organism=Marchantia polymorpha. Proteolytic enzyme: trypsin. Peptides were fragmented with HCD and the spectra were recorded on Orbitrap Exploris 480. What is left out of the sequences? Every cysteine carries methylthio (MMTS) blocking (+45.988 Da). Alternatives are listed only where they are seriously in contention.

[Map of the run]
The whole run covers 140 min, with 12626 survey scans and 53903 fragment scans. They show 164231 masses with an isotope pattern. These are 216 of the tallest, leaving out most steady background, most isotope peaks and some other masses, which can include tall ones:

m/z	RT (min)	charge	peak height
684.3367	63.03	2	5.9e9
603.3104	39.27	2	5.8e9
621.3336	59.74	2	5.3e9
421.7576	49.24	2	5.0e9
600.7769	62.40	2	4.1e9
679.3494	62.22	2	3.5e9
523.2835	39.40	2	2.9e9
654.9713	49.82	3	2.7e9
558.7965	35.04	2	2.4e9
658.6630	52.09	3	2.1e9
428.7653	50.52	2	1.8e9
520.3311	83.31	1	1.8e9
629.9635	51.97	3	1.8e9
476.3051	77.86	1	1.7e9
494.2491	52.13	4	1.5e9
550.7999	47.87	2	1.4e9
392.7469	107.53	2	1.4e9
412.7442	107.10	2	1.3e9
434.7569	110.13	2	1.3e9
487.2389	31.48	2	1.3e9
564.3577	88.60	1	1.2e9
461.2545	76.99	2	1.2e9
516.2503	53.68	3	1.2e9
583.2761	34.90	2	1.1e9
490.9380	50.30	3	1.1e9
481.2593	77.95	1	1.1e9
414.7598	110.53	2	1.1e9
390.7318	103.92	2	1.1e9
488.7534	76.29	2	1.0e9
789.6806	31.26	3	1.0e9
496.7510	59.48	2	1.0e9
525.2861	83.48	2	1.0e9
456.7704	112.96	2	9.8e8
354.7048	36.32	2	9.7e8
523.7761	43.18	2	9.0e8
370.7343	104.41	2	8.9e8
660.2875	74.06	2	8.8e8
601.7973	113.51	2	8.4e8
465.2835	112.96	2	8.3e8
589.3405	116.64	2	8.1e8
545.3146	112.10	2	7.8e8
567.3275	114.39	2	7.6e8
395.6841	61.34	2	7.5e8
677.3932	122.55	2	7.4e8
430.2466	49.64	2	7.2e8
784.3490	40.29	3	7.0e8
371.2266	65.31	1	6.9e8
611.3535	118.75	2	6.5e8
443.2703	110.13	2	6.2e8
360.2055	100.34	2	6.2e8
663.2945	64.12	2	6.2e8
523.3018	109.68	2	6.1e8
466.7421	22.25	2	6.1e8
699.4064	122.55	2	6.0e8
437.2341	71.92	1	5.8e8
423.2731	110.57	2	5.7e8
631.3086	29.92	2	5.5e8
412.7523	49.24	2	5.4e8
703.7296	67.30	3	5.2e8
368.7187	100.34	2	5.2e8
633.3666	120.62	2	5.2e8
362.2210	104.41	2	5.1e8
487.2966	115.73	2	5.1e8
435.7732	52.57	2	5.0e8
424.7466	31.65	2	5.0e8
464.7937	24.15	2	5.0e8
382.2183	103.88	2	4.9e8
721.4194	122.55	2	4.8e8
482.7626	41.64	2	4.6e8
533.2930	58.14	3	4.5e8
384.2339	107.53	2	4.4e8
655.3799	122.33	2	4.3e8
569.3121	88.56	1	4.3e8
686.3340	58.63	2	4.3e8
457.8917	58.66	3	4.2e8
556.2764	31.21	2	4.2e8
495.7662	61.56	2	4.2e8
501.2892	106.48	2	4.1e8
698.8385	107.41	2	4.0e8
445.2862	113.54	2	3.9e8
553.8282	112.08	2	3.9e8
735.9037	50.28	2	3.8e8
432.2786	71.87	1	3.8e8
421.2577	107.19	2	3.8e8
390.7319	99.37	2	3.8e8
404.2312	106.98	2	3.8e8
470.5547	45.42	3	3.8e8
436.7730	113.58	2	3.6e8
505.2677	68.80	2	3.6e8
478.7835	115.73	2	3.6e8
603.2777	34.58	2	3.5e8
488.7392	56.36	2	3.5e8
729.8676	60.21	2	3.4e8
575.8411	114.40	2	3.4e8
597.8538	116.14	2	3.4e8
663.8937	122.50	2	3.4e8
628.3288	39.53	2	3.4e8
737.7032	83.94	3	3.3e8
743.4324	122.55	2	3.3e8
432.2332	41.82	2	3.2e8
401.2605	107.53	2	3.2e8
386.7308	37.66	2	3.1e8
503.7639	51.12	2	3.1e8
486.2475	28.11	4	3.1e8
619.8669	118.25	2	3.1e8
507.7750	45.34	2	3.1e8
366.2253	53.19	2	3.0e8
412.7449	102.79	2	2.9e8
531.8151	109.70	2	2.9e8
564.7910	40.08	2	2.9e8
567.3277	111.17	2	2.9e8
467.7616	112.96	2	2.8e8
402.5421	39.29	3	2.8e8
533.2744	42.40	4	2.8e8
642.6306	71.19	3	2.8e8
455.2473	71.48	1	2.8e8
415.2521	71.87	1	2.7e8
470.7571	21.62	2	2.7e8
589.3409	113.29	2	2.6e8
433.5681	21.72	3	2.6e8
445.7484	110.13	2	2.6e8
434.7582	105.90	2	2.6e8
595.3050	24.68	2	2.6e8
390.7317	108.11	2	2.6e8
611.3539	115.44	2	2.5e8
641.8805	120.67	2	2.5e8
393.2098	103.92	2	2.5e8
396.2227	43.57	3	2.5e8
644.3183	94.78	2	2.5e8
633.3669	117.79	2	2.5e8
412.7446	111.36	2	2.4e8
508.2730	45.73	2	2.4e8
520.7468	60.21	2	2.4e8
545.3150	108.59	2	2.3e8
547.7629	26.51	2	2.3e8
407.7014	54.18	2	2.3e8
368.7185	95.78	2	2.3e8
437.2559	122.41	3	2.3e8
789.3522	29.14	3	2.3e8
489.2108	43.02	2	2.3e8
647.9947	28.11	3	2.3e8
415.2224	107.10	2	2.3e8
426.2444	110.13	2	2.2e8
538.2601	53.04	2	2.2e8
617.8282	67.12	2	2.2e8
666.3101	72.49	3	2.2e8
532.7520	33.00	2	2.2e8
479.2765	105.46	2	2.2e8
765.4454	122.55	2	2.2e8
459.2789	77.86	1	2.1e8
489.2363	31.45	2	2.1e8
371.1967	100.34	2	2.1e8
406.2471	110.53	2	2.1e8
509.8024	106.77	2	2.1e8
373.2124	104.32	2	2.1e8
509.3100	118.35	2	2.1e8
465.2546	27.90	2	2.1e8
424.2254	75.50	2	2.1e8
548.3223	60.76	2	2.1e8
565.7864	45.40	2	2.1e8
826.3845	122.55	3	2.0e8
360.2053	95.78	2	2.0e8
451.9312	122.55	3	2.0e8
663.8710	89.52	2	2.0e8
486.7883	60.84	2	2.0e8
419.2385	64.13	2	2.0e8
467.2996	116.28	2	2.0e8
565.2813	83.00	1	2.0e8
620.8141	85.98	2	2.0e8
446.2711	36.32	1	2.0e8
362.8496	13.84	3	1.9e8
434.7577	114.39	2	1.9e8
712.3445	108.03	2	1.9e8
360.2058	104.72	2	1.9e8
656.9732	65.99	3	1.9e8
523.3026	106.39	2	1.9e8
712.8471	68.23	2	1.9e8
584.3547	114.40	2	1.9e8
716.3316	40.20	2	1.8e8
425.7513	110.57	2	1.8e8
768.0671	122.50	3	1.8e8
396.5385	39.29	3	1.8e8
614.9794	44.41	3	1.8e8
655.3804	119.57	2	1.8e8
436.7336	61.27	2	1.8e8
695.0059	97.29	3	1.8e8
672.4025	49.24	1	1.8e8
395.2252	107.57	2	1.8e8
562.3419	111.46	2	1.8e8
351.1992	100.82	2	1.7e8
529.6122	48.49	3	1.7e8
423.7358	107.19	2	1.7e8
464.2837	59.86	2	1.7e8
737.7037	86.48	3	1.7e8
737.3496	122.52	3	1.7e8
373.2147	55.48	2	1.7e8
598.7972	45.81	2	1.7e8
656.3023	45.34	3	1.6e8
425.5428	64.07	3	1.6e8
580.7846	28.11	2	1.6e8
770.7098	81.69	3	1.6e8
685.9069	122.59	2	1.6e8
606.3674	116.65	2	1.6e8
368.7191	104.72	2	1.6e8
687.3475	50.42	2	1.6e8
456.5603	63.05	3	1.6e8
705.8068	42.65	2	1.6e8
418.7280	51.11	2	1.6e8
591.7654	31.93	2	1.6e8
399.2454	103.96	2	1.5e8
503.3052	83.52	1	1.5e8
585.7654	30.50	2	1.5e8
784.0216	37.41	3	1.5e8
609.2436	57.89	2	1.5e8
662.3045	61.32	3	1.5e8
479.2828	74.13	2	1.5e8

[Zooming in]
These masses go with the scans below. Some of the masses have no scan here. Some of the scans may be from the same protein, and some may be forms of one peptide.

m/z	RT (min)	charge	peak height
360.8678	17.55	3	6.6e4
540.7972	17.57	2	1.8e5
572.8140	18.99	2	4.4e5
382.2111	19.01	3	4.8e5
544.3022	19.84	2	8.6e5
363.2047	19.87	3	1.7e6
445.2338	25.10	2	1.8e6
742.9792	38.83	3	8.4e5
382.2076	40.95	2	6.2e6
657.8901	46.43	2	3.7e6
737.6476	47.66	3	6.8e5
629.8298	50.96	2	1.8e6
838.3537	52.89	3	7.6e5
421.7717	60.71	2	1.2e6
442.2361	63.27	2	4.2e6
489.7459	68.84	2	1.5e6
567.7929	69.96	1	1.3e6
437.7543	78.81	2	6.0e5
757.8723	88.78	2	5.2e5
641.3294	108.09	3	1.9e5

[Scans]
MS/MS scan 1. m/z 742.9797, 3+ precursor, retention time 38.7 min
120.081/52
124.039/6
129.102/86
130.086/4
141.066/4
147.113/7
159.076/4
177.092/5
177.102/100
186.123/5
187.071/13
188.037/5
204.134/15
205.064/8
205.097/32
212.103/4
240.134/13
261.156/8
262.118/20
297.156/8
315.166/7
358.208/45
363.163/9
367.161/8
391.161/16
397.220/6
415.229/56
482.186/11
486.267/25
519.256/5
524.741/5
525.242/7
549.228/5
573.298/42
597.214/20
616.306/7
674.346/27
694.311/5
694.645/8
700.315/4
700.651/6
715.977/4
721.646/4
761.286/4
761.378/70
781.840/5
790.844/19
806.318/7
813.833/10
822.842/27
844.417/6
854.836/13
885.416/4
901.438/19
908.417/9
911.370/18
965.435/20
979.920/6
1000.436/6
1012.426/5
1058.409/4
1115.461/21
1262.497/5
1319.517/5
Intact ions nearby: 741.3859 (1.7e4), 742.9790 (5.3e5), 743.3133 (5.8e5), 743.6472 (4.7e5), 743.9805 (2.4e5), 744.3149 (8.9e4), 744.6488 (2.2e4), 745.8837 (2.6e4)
Peak annotations: {"a2": 177.102, "y1-H2O": 129.102, "y9": 761.378, "y5": 415.229, "imm(F)": 120.081, "y4": 358.208, "y7": 573.298, "b2": 205.097, "y8": 674.346, "y18-CH4SO^2+": 822.842, "y6": 486.267, "b11": 1115.461, "y11": 965.435, "internal PPGDDD": 597.214, "b3": 262.118, "y11-CH4SO": 901.438, "b4": 391.161, "y2": 204.134, "internal GE": 187.071, "y18^2+": 854.836, "internal PPGDD": 482.186, "a4": 363.163, "y10": 908.417, "internal PPGD": 367.161, "y3": 261.156, "internal GEK-H2O": 297.156, "internal M[Oxidation]G": 205.064, "y17^2+": 806.318, "y1": 147.113, "internal GEK": 315.166, "b6": 616.306, "y10-CH4SO": 844.417, "b10": 1000.436, "b13": 1319.517, "b11-H2O^2+": 549.228, "b12": 1262.497, "y2-H2O": 186.123, "b5": 519.256, "b9": 885.416, "prec-CH4SO^3+": 721.646, "internal SA-H2O": 141.066, "internal GPG": 212.103, "y1-NH3": 130.086, "internal SA": 159.076}
Candidate peptides:
1. GFGEKPPGDDDM[Oxidation]GM[Oxidation]STSAGPGGK - very high, 99%
Source protein: Eukaryotic translation initiation factor 3 subunit G (AXG93_2789s1210, A0A176W9G2)

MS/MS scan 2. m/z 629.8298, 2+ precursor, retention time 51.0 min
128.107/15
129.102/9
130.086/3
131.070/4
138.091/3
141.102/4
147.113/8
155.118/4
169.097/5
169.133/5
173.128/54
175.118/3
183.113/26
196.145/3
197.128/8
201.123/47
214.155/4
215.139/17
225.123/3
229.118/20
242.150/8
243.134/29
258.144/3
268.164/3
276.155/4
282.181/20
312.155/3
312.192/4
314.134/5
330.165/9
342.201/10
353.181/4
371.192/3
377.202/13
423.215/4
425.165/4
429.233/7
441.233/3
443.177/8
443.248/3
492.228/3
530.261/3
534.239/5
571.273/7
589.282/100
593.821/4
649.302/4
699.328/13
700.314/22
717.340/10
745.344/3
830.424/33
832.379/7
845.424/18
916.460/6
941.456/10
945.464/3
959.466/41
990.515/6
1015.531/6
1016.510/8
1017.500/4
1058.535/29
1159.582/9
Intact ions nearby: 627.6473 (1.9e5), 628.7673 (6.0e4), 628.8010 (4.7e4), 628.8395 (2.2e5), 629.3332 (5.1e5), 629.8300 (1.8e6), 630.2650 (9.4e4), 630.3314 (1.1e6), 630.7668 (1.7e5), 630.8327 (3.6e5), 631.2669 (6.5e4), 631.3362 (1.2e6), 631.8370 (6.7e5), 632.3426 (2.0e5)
Peak annotations: {"y5": 589.282, "a2": 173.128, "b2": 201.123, "y8": 959.466, "y7": 830.424, "y9": 1058.535, "internal EL": 243.134, "b2-H2O": 183.113, "y6-NH3": 700.314, "b3-H2O": 282.181, "internal VE": 229.118, "internal EL-CO": 215.139, "y6-H2O": 699.328, "y3": 377.202, "internal VEL": 342.201, "y6": 717.340, "y8-H2O": 941.456, "internal TVE": 330.165, "y1-H2O": 129.102, "y10": 1159.582, "internal LQ": 242.150, "internal PDTE": 443.177, "y1": 147.113, "y5-H2O": 571.273, "b4": 429.233, "internal PDT": 314.134, "internal LQ-CO": 214.155, "y2": 276.155, "internal ELQ-H2O": 353.181, "y2-H2O": 258.144, "internal EL-H2O": 225.123, "internal TVEL": 443.248, "y4": 492.228, "internal ELQ": 371.192, "y1-NH3": 130.086, "internal TVE-H2O": 312.155}
Candidate peptides:
1. VTVELQPDTEK - very high, 99%
Source protein: Peptidase M16C associated domain-containing protein (Mp_4g12970, A0AAF6B9C8)

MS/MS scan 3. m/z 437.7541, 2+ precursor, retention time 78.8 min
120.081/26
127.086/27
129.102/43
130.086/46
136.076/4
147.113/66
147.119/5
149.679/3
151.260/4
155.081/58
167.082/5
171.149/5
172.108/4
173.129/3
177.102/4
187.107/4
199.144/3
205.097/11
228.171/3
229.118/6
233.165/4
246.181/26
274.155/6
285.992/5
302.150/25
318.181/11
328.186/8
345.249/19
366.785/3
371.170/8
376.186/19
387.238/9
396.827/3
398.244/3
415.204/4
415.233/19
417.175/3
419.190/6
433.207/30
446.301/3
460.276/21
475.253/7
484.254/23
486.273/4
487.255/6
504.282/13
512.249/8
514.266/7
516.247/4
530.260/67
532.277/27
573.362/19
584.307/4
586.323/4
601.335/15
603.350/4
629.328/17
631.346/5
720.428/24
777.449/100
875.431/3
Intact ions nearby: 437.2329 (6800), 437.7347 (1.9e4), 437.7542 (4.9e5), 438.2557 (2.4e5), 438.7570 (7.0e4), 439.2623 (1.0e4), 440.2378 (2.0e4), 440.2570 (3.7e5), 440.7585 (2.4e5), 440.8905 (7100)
Peak annotations: {"y7": 777.449, "b5": 530.260, "y1": 147.113, "b2": 155.081, "y1-NH3": 130.086, "y1-H2O": 129.102, "internal GFLD": 433.207, "a2": 127.086, "imm(F)": 120.081, "y2": 246.181, "b3": 302.150, "y6": 720.428, "y4": 460.276, "b4": 415.233, "y3": 345.249, "y5": 573.362, "internal FLD": 376.186, "b6": 629.328, "a6": 601.335, "internal GF": 205.097, "internal GFL": 318.181, "a4": 387.238, "b5-H2O": 512.249, "internal LDV": 328.186, "internal FLDV": 475.253, "internal LD": 229.118, "a3": 274.155, "internal VV-CO": 171.149, "internal GF-CO": 177.102, "internal VV": 199.144, "y2-H2O": 228.171}
Candidate peptides:
1. PGFLDVVK - very high, 99%
Source protein: Peptidase M16C associated domain-containing protein (Mp_4g12970, A0AAF6B9C8)

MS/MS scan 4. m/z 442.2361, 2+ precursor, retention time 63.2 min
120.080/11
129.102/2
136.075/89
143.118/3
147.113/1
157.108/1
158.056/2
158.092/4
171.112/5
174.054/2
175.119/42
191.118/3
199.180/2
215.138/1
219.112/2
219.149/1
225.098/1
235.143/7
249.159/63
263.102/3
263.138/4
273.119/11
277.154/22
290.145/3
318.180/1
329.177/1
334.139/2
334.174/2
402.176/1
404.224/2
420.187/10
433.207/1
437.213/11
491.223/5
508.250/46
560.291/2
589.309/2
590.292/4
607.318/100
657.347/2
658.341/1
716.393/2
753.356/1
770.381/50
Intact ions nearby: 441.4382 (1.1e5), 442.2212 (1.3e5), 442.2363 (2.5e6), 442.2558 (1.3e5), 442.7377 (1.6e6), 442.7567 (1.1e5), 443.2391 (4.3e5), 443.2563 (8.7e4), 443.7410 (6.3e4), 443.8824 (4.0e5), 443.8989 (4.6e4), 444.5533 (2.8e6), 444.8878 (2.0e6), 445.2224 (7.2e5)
Peak annotations: {"y5": 607.318, "imm(Y)": 136.075, "a2": 249.159, "y6": 770.381, "y4": 508.250, "y1": 175.119, "b2": 277.154, "y2-NH3": 273.119, "y3": 437.213, "imm(F)": 120.080, "y3-NH3": 420.187, "internal YV-CO": 235.143, "y4-NH3": 491.223, "internal VA": 171.112, "y1-NH3": 158.092, "internal YV": 263.138, "y5-NH3": 590.292, "internal VA-CO": 143.118, "y2": 290.145, "internal FD": 263.102, "internal AF-CO": 191.118, "internal AFD": 334.139, "internal AF": 219.112, "internal YVA": 334.174, "y5-H2O": 589.309, "internal VAFD": 433.207, "internal VAF": 318.180, "y6-NH3": 753.356, "y1-H2O": 157.108}
Candidate peptides:
1. IYVAFDR - very high, 99%
Source protein: Eukaryotic translation initiation factor 3 subunit G (AXG93_2789s1210, A0A176W9G2)

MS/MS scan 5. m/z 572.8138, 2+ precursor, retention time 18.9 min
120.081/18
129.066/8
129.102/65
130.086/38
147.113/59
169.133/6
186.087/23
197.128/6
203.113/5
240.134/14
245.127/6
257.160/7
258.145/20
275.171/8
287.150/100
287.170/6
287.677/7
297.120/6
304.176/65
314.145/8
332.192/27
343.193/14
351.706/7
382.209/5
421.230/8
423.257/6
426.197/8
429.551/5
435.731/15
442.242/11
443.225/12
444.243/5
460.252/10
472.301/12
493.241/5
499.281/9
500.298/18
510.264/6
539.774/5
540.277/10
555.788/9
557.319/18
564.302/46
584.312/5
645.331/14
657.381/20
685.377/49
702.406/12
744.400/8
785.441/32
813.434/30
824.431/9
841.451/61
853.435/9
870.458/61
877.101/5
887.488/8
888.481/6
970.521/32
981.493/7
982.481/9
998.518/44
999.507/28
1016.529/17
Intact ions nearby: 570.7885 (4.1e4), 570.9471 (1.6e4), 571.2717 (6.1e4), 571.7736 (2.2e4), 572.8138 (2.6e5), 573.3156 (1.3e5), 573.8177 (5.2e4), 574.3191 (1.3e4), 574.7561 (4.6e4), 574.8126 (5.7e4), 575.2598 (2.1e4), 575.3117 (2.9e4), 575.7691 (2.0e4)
Peak annotations: {"b2-NH3": 287.150, "b2": 304.176, "y1-H2O": 129.102, "b8": 870.458, "y8": 841.451, "y1": 147.113, "b6": 685.377, "prec-NH3^2+": 564.302, "b9": 998.518, "y1-NH3": 130.086, "a7": 785.441, "a9": 970.521, "b7": 813.434, "y3": 332.192, "internal GQ": 186.087, "y2-NH3": 258.145, "a6": 657.381, "b4": 500.298, "b5": 557.319, "imm(F)": 120.081, "b8^2+": 435.731, "y6": 645.331, "b6^2+": 343.193, "y4-NH3": 443.225, "a4": 472.301, "y4-H2O": 442.242, "y4": 460.252, "y9^2+": 499.281, "y8-NH3": 824.431, "b8-NH3": 853.435, "y2": 275.171, "y7": 744.400, "internal GQQ": 314.145, "y8^2+": 421.230, "y2-H2O": 257.160, "b9-NH3": 981.493, "internal PV-CO": 169.133, "internal PV": 197.128, "internal PVGQQ": 510.264, "internal PVGQ": 382.209}
Candidate peptides:
1. FRPVGQQGQK - very high, 99%
Source protein: Eukaryotic translation initiation factor 3 subunit G (AXG93_2789s1210, A0A176W9G2)

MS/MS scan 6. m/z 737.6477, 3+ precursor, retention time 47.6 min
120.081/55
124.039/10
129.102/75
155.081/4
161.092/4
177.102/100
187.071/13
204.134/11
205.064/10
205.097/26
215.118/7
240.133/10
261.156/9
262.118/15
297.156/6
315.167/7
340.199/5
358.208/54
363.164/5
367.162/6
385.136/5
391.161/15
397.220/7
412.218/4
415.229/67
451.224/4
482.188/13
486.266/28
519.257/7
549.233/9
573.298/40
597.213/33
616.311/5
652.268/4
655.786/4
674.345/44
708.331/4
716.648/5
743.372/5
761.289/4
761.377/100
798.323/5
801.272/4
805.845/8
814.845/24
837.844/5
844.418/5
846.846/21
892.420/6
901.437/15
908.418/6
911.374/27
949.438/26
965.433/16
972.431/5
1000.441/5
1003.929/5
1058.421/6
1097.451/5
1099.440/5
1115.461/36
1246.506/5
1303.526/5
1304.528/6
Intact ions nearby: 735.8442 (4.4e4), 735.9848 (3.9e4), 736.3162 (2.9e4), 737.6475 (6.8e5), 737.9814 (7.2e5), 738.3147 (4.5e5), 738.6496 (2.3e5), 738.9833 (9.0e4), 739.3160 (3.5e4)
Relative to scan 1, this peptide measures about 16.00 Da lighter. Recurring here: that scan's y4, y5, y6, y7, y8, y9, y10 and y11. Moved by the same mass, divided by the ion's charge: that scan's b12 to 1246.506, b13 to 1303.526, y17^2+ to 798.323, y18^2+ to 846.846.
Peak annotations: {"y9": 761.377, "a2": 177.102, "y1-H2O": 129.102, "y5": 415.229, "imm(F)": 120.081, "y4": 358.208, "y8": 674.345, "y7": 573.298, "b11": 1115.461, "internal PPGDDD": 597.213, "y6": 486.266, "b2": 205.097, "y18-CH4SO^2+": 814.845, "y18^2+": 846.846, "y11": 965.433, "b3": 262.118, "b4": 391.161, "y11-CH4SO": 901.437, "internal PPGDD": 482.188, "internal GE": 187.071, "y2": 204.134, "internal GM[Oxidation]": 205.064, "y3": 261.156, "b11-H2O^2+": 549.233, "internal GEK": 315.167, "b5": 519.257, "internal PPGD": 367.162, "internal GEK-H2O": 297.156, "y10": 908.418, "b13 13C": 1304.528, "y17^2+": 798.323, "y9-H2O": 743.372, "b6": 616.311, "internal PGDD": 385.136, "b10": 1000.441, "a4": 363.164, "y10-CH4SO": 844.418, "y18-H2O^2+": 837.844, "b12": 1246.506, "b13": 1303.526, "b11-H2O": 1097.451, "y21^2+": 1003.929, "y4-H2O": 340.199, "b13^2+": 652.268, "internal PG": 155.081, "internal GEKP": 412.218}
Candidate peptides:
1. GFGEKPPGDDDMGM[Oxidation]STSAGPGGK - high, 95%
Source protein: Eukaryotic translation initiation factor 3 subunit G (AXG93_2789s1210, A0A176W9G2)

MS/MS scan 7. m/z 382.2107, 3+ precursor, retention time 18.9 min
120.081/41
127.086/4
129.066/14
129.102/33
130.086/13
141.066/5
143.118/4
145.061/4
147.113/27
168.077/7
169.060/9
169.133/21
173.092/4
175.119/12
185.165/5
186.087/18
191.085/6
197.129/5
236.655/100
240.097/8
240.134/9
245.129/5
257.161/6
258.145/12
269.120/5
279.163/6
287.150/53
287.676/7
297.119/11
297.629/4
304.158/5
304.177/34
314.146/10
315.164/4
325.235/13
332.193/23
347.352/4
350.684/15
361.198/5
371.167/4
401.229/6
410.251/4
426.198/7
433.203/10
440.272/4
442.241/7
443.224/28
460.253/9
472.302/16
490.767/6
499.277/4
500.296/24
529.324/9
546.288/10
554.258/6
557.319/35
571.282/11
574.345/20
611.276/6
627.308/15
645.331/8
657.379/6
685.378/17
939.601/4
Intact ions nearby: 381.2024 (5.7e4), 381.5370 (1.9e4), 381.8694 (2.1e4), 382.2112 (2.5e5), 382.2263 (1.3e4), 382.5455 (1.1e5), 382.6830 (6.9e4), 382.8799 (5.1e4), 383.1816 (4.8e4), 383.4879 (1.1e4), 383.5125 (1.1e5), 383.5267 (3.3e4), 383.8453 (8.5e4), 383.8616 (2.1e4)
The same neutral mass as scan 5, in a different charge state and at about the same time. Shared peaks include scan 5's b4, b5, b6, y1, y3, y4, y6 and y9^2+.
Peak annotations: {"b2-NH3": 287.150, "imm(F)": 120.081, "b5": 557.319, "b2": 304.177, "y1-H2O": 129.102, "y4-NH3": 443.224, "y1": 147.113, "b4": 500.296, "y3": 332.193, "internal PV-CO": 169.133, "internal GQ": 186.087, "b6": 685.378, "a4": 472.302, "y1-NH3": 130.086, "y2-NH3": 258.145, "y5-NH3": 571.282, "internal GQQ": 314.146, "a5": 529.324, "y4": 460.253, "y6": 645.331, "y4-H2O": 442.241, "b3": 401.229, "b5^2+": 279.163, "y2-H2O": 257.161, "a6": 657.379, "y9-NH3^2+": 490.767, "internal PV": 197.129, "internal GQQG": 371.167, "y3-NH3": 315.164, "y9^2+": 499.277, "internal RPVG": 410.251}
Candidate peptides:
1. FRPVGQQGQK - very high, 99%
Source protein: Eukaryotic translation initiation factor 3 subunit G (AXG93_2789s1210, A0A176W9G2)

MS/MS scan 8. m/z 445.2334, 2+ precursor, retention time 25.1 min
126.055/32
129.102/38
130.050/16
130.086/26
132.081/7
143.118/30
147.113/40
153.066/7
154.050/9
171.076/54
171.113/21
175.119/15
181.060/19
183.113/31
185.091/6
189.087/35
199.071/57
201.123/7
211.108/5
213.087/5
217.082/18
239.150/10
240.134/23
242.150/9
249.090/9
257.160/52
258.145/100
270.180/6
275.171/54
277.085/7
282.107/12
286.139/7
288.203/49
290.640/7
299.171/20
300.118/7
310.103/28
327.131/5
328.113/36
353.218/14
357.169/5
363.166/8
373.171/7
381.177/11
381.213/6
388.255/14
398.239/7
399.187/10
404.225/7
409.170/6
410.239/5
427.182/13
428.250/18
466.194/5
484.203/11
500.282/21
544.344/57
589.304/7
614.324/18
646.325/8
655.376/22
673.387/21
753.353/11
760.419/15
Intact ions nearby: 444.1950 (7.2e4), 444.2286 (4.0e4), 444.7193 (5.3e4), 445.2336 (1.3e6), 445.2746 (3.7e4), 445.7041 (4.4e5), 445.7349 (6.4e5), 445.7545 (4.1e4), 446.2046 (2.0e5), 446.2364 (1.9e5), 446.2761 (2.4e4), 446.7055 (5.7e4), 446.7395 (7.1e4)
Peak annotations: {"y2-NH3": 258.145, "y5": 544.344, "b2-H2O": 199.071, "y2": 275.171, "y2-H2O": 257.160, "y1": 147.113, "y1-H2O": 129.102, "b3-H2O": 328.113, "a2": 189.087, "internal GI-CO": 143.118, "y1-NH3": 130.086, "y6-H2O": 655.376, "y6": 673.387, "internal GI": 171.113, "internal GIQ": 299.171, "b2": 217.082, "y4-NH3": 428.250, "y7": 760.419, "y3": 388.255, "b4-H2O": 427.182, "b5-H2O": 484.203, "internal IQ": 242.150, "internal EVG": 286.139, "internal VGIQ": 398.239, "internal SEVG": 373.171, "internal VGI": 270.180}
Candidate peptides:
1. ESEVGIQK - very high, 98%
Source protein: Peptidase M16C associated domain-containing protein (Mp_4g12970, A0AAF6B9C8)

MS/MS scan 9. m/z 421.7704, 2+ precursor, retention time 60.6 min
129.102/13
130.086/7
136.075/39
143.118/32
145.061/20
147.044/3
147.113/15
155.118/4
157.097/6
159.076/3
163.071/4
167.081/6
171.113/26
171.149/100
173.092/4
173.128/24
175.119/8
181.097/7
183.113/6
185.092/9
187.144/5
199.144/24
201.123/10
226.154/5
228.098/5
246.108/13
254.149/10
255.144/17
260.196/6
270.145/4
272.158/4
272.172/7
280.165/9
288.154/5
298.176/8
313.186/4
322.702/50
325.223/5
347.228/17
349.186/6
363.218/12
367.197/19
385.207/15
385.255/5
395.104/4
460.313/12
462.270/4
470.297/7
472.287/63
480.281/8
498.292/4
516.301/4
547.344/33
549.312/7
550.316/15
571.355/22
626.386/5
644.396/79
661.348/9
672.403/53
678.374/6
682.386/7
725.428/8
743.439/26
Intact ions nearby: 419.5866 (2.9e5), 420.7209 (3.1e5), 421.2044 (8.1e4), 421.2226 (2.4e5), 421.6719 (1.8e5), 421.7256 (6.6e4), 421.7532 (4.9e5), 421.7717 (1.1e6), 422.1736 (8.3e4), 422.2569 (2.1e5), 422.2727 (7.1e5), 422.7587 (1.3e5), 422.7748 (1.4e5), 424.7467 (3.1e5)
Peak annotations: {"a2": 171.149, "y6": 644.396, "y6^2+": 322.702, "y5": 547.344, "b2": 199.144, "y3": 347.228, "y1": 147.113, "internal PSLS": 385.207, "y1-H2O": 129.102, "y4": 460.313, "internal PSL-H2O": 280.165, "internal PSL": 298.176, "y1-NH3": 130.086, "y2": 260.196, "y6-H2O": 626.386, "internal SLS": 288.154, "internal SLS-H2O": 270.145, "internal PSLSL": 498.292}
Candidate peptides:
1. VVPSLSLK - very high, 99%
Source protein: Peptidase M16C associated domain-containing protein (Mp_4g12970, A0AAF6B9C8)

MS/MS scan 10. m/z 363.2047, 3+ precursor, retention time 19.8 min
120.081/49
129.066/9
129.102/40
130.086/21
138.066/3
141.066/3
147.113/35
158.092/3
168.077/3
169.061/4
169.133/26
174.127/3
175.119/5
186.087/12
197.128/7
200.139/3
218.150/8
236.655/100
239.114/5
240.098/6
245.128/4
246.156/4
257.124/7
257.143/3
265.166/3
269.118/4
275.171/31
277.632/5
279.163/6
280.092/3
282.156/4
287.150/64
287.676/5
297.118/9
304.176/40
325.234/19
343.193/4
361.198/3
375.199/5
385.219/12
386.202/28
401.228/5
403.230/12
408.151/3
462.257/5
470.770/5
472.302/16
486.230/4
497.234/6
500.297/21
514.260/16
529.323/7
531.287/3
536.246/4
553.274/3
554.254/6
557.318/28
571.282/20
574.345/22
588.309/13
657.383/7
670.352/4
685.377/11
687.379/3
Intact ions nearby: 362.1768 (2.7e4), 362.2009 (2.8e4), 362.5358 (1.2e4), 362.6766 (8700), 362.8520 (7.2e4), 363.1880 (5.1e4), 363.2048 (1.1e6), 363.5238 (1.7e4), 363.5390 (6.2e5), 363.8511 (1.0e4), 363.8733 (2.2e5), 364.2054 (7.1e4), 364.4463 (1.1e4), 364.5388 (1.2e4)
Peak annotations: {"b2-NH3": 287.150, "imm(F)": 120.081, "y1-H2O": 129.102, "b2": 304.176, "y1": 147.113, "y3": 275.171, "y4-NH3": 386.202, "b5": 557.318, "internal PV-CO": 169.133, "b4": 500.297, "y1-NH3": 130.086, "y6-NH3": 571.282, "y5-NH3": 514.260, "a4": 472.302, "y6": 588.309, "y4-H2O": 385.219, "internal GQ": 186.087, "y4": 403.230, "b6": 685.377, "internal GA": 129.066, "y2": 218.150, "internal QQ": 257.124, "internal PV": 197.128, "a6": 657.383, "a5": 529.323, "b5^2+": 279.163, "y9^2+": 470.770, "b3": 401.228, "y9-NH3^2+": 462.257, "b6^2+": 343.193, "y7-NH3": 670.352, "y7": 687.379, "y5": 531.287, "y2-H2O": 200.139, "internal GQ-CO": 158.092}
Candidate peptides:
1. FRPVGQQGAK - very high, 99%
Source protein: a variant or close relative of Eukaryotic translation initiation factor 3 subunit G (AXG93_2789s1210, A0A176W9G2)

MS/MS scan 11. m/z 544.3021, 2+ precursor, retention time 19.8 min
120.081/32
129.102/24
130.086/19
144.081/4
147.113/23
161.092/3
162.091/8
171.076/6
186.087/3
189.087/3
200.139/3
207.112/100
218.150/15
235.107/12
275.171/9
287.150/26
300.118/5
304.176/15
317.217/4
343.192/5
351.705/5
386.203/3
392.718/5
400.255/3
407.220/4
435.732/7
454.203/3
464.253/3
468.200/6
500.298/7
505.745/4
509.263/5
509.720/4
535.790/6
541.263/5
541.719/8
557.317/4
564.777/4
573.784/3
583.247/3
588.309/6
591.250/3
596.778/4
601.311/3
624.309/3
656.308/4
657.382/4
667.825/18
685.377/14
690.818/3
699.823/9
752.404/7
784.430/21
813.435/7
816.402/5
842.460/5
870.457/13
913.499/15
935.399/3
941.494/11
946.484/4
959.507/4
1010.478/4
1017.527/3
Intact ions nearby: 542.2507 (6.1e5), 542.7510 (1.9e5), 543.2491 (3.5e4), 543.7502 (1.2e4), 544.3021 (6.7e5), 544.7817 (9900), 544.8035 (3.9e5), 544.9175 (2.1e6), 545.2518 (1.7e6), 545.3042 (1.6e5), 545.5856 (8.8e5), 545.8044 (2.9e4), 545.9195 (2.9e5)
The same neutral mass as scan 10, at another charge and at about the same time. Shared peaks include that scan's b4, b5, b6, b6^2+, y1, y2, y3 and y6.
Peak annotations: {"imm(F)": 120.081, "b2-NH3": 287.150, "y1-H2O": 129.102, "y1": 147.113, "y8": 784.430, "y1-NH3": 130.086, "y2": 218.150, "b2": 304.176, "a9": 913.499, "b6": 685.377, "b8": 870.457, "b9": 941.494, "y3": 275.171, "b7": 813.435, "b8^2+": 435.732, "b4": 500.298, "prec-NH3^2+": 535.790, "y6": 588.309, "b6^2+": 343.192, "a8": 842.460, "y8^2+": 392.718, "a6": 657.382, "b5": 557.317, "b7^2+": 407.220, "y2-H2O": 200.139, "internal GQ": 186.087, "y4-NH3": 386.203}
Candidate peptides:
1. FRPVGQQGAK - very high, 99%
Source protein: a variant or close relative of Eukaryotic translation initiation factor 3 subunit G (AXG93_2789s1210, A0A176W9G2)
Another precursor seems to contribute: SFSTEAGHSQHM[Oxidation]VAK (3+), giving b2 235.107, y3 317.217, y4 464.253, y5 601.311, y7 816.402, y9 1010.478

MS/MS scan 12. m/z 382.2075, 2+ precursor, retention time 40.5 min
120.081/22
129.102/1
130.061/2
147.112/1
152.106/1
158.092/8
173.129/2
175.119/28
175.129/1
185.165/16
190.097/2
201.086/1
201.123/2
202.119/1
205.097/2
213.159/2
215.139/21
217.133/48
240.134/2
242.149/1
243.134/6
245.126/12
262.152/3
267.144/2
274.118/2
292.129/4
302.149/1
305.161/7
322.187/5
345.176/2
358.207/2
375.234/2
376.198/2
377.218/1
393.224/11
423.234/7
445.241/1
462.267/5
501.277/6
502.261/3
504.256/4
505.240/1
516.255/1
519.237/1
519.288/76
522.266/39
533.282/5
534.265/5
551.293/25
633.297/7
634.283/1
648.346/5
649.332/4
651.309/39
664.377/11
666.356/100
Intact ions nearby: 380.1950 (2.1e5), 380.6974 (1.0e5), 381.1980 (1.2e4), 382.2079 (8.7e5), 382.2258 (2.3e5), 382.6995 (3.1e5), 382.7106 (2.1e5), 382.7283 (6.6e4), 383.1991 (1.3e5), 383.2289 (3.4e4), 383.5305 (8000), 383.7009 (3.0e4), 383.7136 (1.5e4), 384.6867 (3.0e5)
Peak annotations: {"y6": 666.356, "y5": 519.288, "a2": 217.133, "y1": 175.119, "imm(F)": 120.081, "b2": 245.126, "y1-NH3": 158.092, "y5-H2O": 501.277, "y4": 462.267, "y6-H2O": 648.346, "y6-NH3": 649.332, "internal FGS": 292.129, "y2": 262.152, "b5": 502.261, "internal FGS-H2O": 274.118, "internal SI": 201.123, "internal GSIS": 345.176, "internal FG": 205.097, "y3": 375.234, "y3-NH3": 358.207, "internal SI-CO": 173.129, "b3": 302.149, "y4-NH3": 445.241}
Candidate peptides:
1. PFGSISR - very high, 99%
Source protein: Eukaryotic translation initiation factor 3 subunit G (AXG93_2789s1210, A0A176W9G2)

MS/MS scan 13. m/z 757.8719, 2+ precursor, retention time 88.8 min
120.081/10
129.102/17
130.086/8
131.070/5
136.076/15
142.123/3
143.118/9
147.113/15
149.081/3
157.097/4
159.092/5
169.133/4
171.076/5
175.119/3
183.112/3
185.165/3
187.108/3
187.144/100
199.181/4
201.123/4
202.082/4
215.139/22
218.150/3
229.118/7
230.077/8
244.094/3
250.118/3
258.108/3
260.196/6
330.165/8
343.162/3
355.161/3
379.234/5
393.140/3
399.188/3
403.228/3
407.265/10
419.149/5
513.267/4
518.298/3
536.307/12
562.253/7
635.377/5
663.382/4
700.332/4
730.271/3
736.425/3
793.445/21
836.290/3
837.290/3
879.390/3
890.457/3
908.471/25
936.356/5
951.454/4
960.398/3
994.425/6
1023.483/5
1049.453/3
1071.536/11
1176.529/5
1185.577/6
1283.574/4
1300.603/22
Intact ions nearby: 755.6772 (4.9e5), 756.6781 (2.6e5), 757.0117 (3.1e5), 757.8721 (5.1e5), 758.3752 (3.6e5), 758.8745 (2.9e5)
Peak annotations: {"a2": 187.144, "y8": 908.471, "b2": 215.139, "y11": 1300.603, "y7": 793.445, "y1-H2O": 129.102, "y1": 147.113, "imm(Y)": 136.076, "y4": 536.307, "y9": 1071.536, "y3": 407.265, "imm(F)": 120.081, "internal DN": 230.077, "b3": 330.165, "y1-NH3": 130.086, "internal LD": 229.118, "y10": 1185.577, "y2": 260.196, "y5": 635.377, "y11-NH3": 1283.574, "internal TV": 201.123, "internal DN-CO": 202.082, "internal DNY": 393.140, "y6": 736.425, "y8-H2O": 890.457, "internal LDN": 343.162, "internal TV-H2O": 183.112, "y4-H2O": 518.298}
Candidate peptides:
1. TLDNYDGTVEFLK - very high, 99%
Source protein: Peptidase M16C associated domain-containing protein (Mp_4g12970, A0AAF6B9C8)

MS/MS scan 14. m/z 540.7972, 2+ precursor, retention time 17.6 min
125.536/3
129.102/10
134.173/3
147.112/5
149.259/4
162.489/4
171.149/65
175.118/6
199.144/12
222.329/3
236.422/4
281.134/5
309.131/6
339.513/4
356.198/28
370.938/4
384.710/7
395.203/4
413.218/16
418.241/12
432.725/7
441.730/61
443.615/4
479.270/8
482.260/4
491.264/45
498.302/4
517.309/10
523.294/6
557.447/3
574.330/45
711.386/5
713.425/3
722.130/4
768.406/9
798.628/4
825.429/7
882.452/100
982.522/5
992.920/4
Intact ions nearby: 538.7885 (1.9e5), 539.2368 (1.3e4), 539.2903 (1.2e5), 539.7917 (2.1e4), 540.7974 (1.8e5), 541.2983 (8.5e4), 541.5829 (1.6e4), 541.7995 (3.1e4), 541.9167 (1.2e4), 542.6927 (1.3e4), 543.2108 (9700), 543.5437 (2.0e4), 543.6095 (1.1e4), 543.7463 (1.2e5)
Peak annotations: {"y10": 882.452, "a2": 171.149, "y10^2+": 441.730, "y11^2+": 491.264, "y6": 574.330, "y7^2+": 356.198, "y9^2+": 413.218, "y4": 418.241, "b2": 199.144, "y5": 517.309, "y8": 768.406, "y9": 825.429, "y8^2+": 384.710, "y10-H2O^2+": 432.725, "internal GGGH": 309.131, "y1": 175.118, "y7": 711.386, "y11-H2O^2+": 482.260}
Candidate peptides:
1. VVGGGHGVAATR - very high, 99%
Source protein: Peptidase M16C associated domain-containing protein (Mp_4g12970, A0AAF6B9C8)

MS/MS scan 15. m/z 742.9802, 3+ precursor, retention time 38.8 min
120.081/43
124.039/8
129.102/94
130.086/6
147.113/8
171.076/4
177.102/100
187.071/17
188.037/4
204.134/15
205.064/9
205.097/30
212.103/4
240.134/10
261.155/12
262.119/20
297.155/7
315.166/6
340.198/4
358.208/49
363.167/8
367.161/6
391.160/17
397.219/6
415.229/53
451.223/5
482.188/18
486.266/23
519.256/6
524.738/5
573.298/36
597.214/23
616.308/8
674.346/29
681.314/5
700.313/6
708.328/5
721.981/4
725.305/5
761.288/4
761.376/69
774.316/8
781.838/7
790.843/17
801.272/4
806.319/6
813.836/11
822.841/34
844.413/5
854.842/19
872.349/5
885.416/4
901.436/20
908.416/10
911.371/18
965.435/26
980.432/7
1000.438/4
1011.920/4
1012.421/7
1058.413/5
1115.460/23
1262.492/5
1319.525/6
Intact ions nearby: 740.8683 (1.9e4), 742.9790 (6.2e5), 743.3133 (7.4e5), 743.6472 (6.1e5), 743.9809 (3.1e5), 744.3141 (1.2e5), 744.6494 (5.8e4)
The same precursor as scan 1 and at about the same time. Shared peaks include scan 1's y6, y7, y8, y9, y10, y11, y17^2+ and y18^2+.
Peak annotations: {"a2": 177.102, "y1-H2O": 129.102, "y9": 761.376, "y5": 415.229, "y4": 358.208, "imm(F)": 120.081, "y7": 573.298, "y18-CH4SO^2+": 822.841, "b2": 205.097, "y8": 674.346, "y11": 965.435, "internal PPGDDD": 597.214, "b11": 1115.460, "y6": 486.266, "b3": 262.119, "y11-CH4SO": 901.436, "y18^2+": 854.842, "internal PPGDD": 482.188, "internal GE": 187.071, "b4": 391.160, "y2": 204.134, "y3": 261.155, "y10": 908.416, "internal M[Oxidation]G": 205.064, "b6": 616.308, "y17-CH4SO^2+": 774.316, "a4": 363.167, "y1": 147.113, "internal GEK-H2O": 297.155, "y21^2+ 13C": 1012.421, "y1-NH3": 130.086, "b13": 1319.525, "internal PPGD": 367.161, "internal GEK": 315.166, "b5": 519.256, "y17^2+": 806.319, "y10-CH4SO": 844.413, "b12": 1262.492, "y4-H2O": 340.198, "b9": 885.416, "internal GPG": 212.103, "y21^2+": 1011.920, "b10": 1000.438}
Candidate peptides:
1. GFGEKPPGDDDM[Oxidation]GM[Oxidation]STSAGPGGK - very high, 99%
Source protein: Eukaryotic translation initiation factor 3 subunit G (AXG93_2789s1210, A0A176W9G2)

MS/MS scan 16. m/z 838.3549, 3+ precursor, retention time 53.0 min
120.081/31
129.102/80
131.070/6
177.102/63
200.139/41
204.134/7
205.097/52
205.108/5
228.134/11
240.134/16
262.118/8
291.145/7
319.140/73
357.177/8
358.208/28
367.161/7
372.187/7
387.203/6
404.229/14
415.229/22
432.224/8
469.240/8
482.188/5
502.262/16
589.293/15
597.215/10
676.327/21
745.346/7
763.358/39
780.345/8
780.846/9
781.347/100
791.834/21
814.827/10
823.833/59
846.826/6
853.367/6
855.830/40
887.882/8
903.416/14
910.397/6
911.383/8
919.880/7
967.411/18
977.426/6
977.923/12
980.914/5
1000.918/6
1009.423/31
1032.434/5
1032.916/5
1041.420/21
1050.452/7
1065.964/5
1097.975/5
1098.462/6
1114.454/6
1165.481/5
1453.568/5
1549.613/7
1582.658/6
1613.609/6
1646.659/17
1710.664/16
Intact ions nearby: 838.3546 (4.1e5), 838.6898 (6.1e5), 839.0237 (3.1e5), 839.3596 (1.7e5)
Peak annotations: {"y1-H2O": 129.102, "b3": 319.140, "a2": 177.102, "y18-CH4SO^2+": 823.833, "b2": 205.097, "internal NI-CO": 200.139, "y18^2+": 855.830, "y9": 763.358, "imm(F)": 120.081, "y22-CH4SO^2+": 1009.423, "y4": 358.208, "y5": 415.229, "y22^2+": 1041.420, "y8": 676.327, "y11": 967.411, "y18-CH4SO": 1646.659, "y18": 1710.664, "y6": 502.262, "y7": 589.293, "a4": 404.229, "y11-CH4SO": 903.416, "internal NI": 228.134, "internal PPGDDD": 597.215, "internal FN": 262.118, "y19-CH4SO^2+": 887.882, "b4": 432.224, "internal IGGE": 357.177, "a3": 291.145, "y19^2+": 919.880, "internal PPGD": 367.161, "y17-CH4SO": 1549.613, "y2": 204.134, "internal GGEK": 372.187, "y12-CH4SO": 1050.452, "y9-H2O": 745.346, "y17": 1613.609, "y12": 1114.454, "y18-H2O^2+": 846.826, "y10": 910.397, "y22-NH3^2+": 1032.916, "internal PPGDD": 482.188, "y13-CH4SO": 1165.481}
Candidate peptides:
1. GFNIGGEKPPGDDDM[Oxidation]GM[Oxidation]SSSSGPGGK - very high, 98%
Source protein: a variant or close relative of Eukaryotic translation initiation factor 3 subunit G (AXG93_2789s1210, A0A176W9G2)

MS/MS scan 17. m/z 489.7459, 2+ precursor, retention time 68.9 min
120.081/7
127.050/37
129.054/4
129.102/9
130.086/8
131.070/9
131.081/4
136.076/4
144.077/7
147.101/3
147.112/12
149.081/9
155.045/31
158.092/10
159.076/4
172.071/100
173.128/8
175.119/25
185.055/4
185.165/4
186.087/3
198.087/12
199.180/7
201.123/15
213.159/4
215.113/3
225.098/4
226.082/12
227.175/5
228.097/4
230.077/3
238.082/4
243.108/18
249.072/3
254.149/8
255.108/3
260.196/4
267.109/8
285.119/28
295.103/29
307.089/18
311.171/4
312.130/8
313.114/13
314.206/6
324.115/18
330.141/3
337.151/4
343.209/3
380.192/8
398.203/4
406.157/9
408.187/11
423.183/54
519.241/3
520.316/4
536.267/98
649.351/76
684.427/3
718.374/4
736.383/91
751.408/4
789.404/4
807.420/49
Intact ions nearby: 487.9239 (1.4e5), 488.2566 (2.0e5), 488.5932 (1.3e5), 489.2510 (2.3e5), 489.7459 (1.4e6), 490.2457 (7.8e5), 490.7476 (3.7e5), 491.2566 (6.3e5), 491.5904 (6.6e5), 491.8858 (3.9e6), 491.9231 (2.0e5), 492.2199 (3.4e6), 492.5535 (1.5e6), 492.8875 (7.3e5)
Peak annotations: {"b2": 172.071, "y4": 536.267, "y6": 736.383, "y5": 649.351, "y3": 423.183, "y7": 807.420, "b2-NH3": 155.045, "y1": 175.119, "y2-NH3": 307.089, "y2": 324.115, "b3": 243.108, "internal SL": 201.123, "b4-NH3": 313.114, "b3-NH3": 226.082, "y1-NH3": 158.092, "y3-NH3": 406.157, "b4-H2O": 312.130, "internal SL-CO": 173.128, "internal LI-CO": 199.180, "a2": 144.077, "internal SLI": 314.206, "internal LI": 227.175, "internal IV-CO": 185.165, "y6-H2O": 718.374, "internal IV": 213.159, "internal AS-CO": 131.081, "internal AS": 159.076, "y7-H2O": 789.404, "b3-H2O": 225.098, "internal VC": 249.072, "y4-NH3": 519.241, "internal NA": 186.087, "a3": 215.113, "b4": 330.141}
Candidate peptides:
1. GNASLIVCR - very high, 99%
Source protein: Eukaryotic translation initiation factor 3 subunit G (AXG93_2789s1210, A0A176W9G2)

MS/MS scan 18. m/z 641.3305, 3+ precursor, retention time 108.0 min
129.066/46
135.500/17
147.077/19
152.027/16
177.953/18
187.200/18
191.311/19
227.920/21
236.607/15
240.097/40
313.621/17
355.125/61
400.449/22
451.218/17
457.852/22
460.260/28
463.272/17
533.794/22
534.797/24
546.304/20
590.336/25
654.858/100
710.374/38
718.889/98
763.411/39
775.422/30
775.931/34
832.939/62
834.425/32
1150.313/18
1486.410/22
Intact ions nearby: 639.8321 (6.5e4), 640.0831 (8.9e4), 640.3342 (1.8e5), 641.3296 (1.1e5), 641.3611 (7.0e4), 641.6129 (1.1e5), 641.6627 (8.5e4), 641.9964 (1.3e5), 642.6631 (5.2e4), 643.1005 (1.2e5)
Peak annotations: {"y11^2+": 654.858, "y12^2+": 718.889, "y14^2+": 832.939, "b3-H2O": 355.125, "b2-H2O": 240.097, "y7": 763.411, "y12-NH3^2+": 710.374, "y13^2+": 775.422, "y8^2+": 460.260, "y10^2+": 590.336, "y9^2+": 533.794, "internal ELFR": 546.304}
Candidate peptides:
1. EQDLQELFRPFGSISR - very high, 99%
Source protein: Eukaryotic translation initiation factor 3 subunit G (AXG93_2789s1210, A0A176W9G2)

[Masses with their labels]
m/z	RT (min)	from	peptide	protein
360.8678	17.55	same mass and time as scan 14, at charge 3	VVGGGHGVAATR	Peptidase M16C associated domain-containing protein (A0AAF6B9C8)
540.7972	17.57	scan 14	VVGGGHGVAATR	Peptidase M16C associated domain-containing protein (A0AAF6B9C8)
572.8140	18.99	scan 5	FRPVGQQGQK	Eukaryotic translation initiation factor 3 subunit G (A0A176W9G2)
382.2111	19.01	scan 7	FRPVGQQGQK	Eukaryotic translation initiation factor 3 subunit G (A0A176W9G2)
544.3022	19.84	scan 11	FRPVGQQGAK	a variant or close relative of Eukaryotic translation initiation factor 3 subunit G (A0A176W9G2)
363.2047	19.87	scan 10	FRPVGQQGAK	a variant or close relative of Eukaryotic translation initiation factor 3 subunit G (A0A176W9G2)
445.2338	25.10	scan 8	ESEVGIQK	Peptidase M16C associated domain-containing protein (A0AAF6B9C8)
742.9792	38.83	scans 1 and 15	GFGEKPPGDDDM[Oxidation]GM[Oxidation]STSAGPGGK	Eukaryotic translation initiation factor 3 subunit G (A0A176W9G2)
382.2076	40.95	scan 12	PFGSISR	Eukaryotic translation initiation factor 3 subunit G (A0A176W9G2)
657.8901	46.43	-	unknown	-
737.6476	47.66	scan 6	GFGEKPPGDDDMGM[Oxidation]STSAGPGGK	Eukaryotic translation initiation factor 3 subunit G (A0A176W9G2)
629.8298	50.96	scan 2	VTVELQPDTEK	Peptidase M16C associated domain-containing protein (A0AAF6B9C8)
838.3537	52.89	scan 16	GFNIGGEKPPGDDDM[Oxidation]GM[Oxidation]SSSSGPGGK	a variant or close relative of Eukaryotic translation initiation factor 3 subunit G (A0A176W9G2)
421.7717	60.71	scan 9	VVPSLSLK	Peptidase M16C associated domain-containing protein (A0AAF6B9C8)
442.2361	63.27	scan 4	IYVAFDR	Eukaryotic translation initiation factor 3 subunit G (A0A176W9G2)
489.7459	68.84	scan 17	GNASLIVCR	Eukaryotic translation initiation factor 3 subunit G (A0A176W9G2)
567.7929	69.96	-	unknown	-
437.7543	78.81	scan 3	PGFLDVVK	Peptidase M16C associated domain-containing protein (A0AAF6B9C8)
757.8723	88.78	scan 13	TLDNYDGTVEFLK	Peptidase M16C associated domain-containing protein (A0AAF6B9C8)
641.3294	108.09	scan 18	EQDLQELFRPFGSISR	Eukaryotic translation initiation factor 3 subunit G (A0A176W9G2)

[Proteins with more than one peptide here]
- Scans 1, 4, 5, 6, 7, 10, 11, 12, 15, 16, 17 and 18: 8 peptides of Eukaryotic translation initiation factor 3 subunit G (AXG93_2789s1210, A0A176W9G2) or of its close relatives.
- Scans 2, 3, 8, 9, 13 and 14: 6 peptides of Peptidase M16C associated domain-containing protein (Mp_4g12970, A0AAF6B9C8). These scans cover residues 359-366, 569-579, 628-635, 784-795, 972-984 and 1078-1085 of its 1087 residues.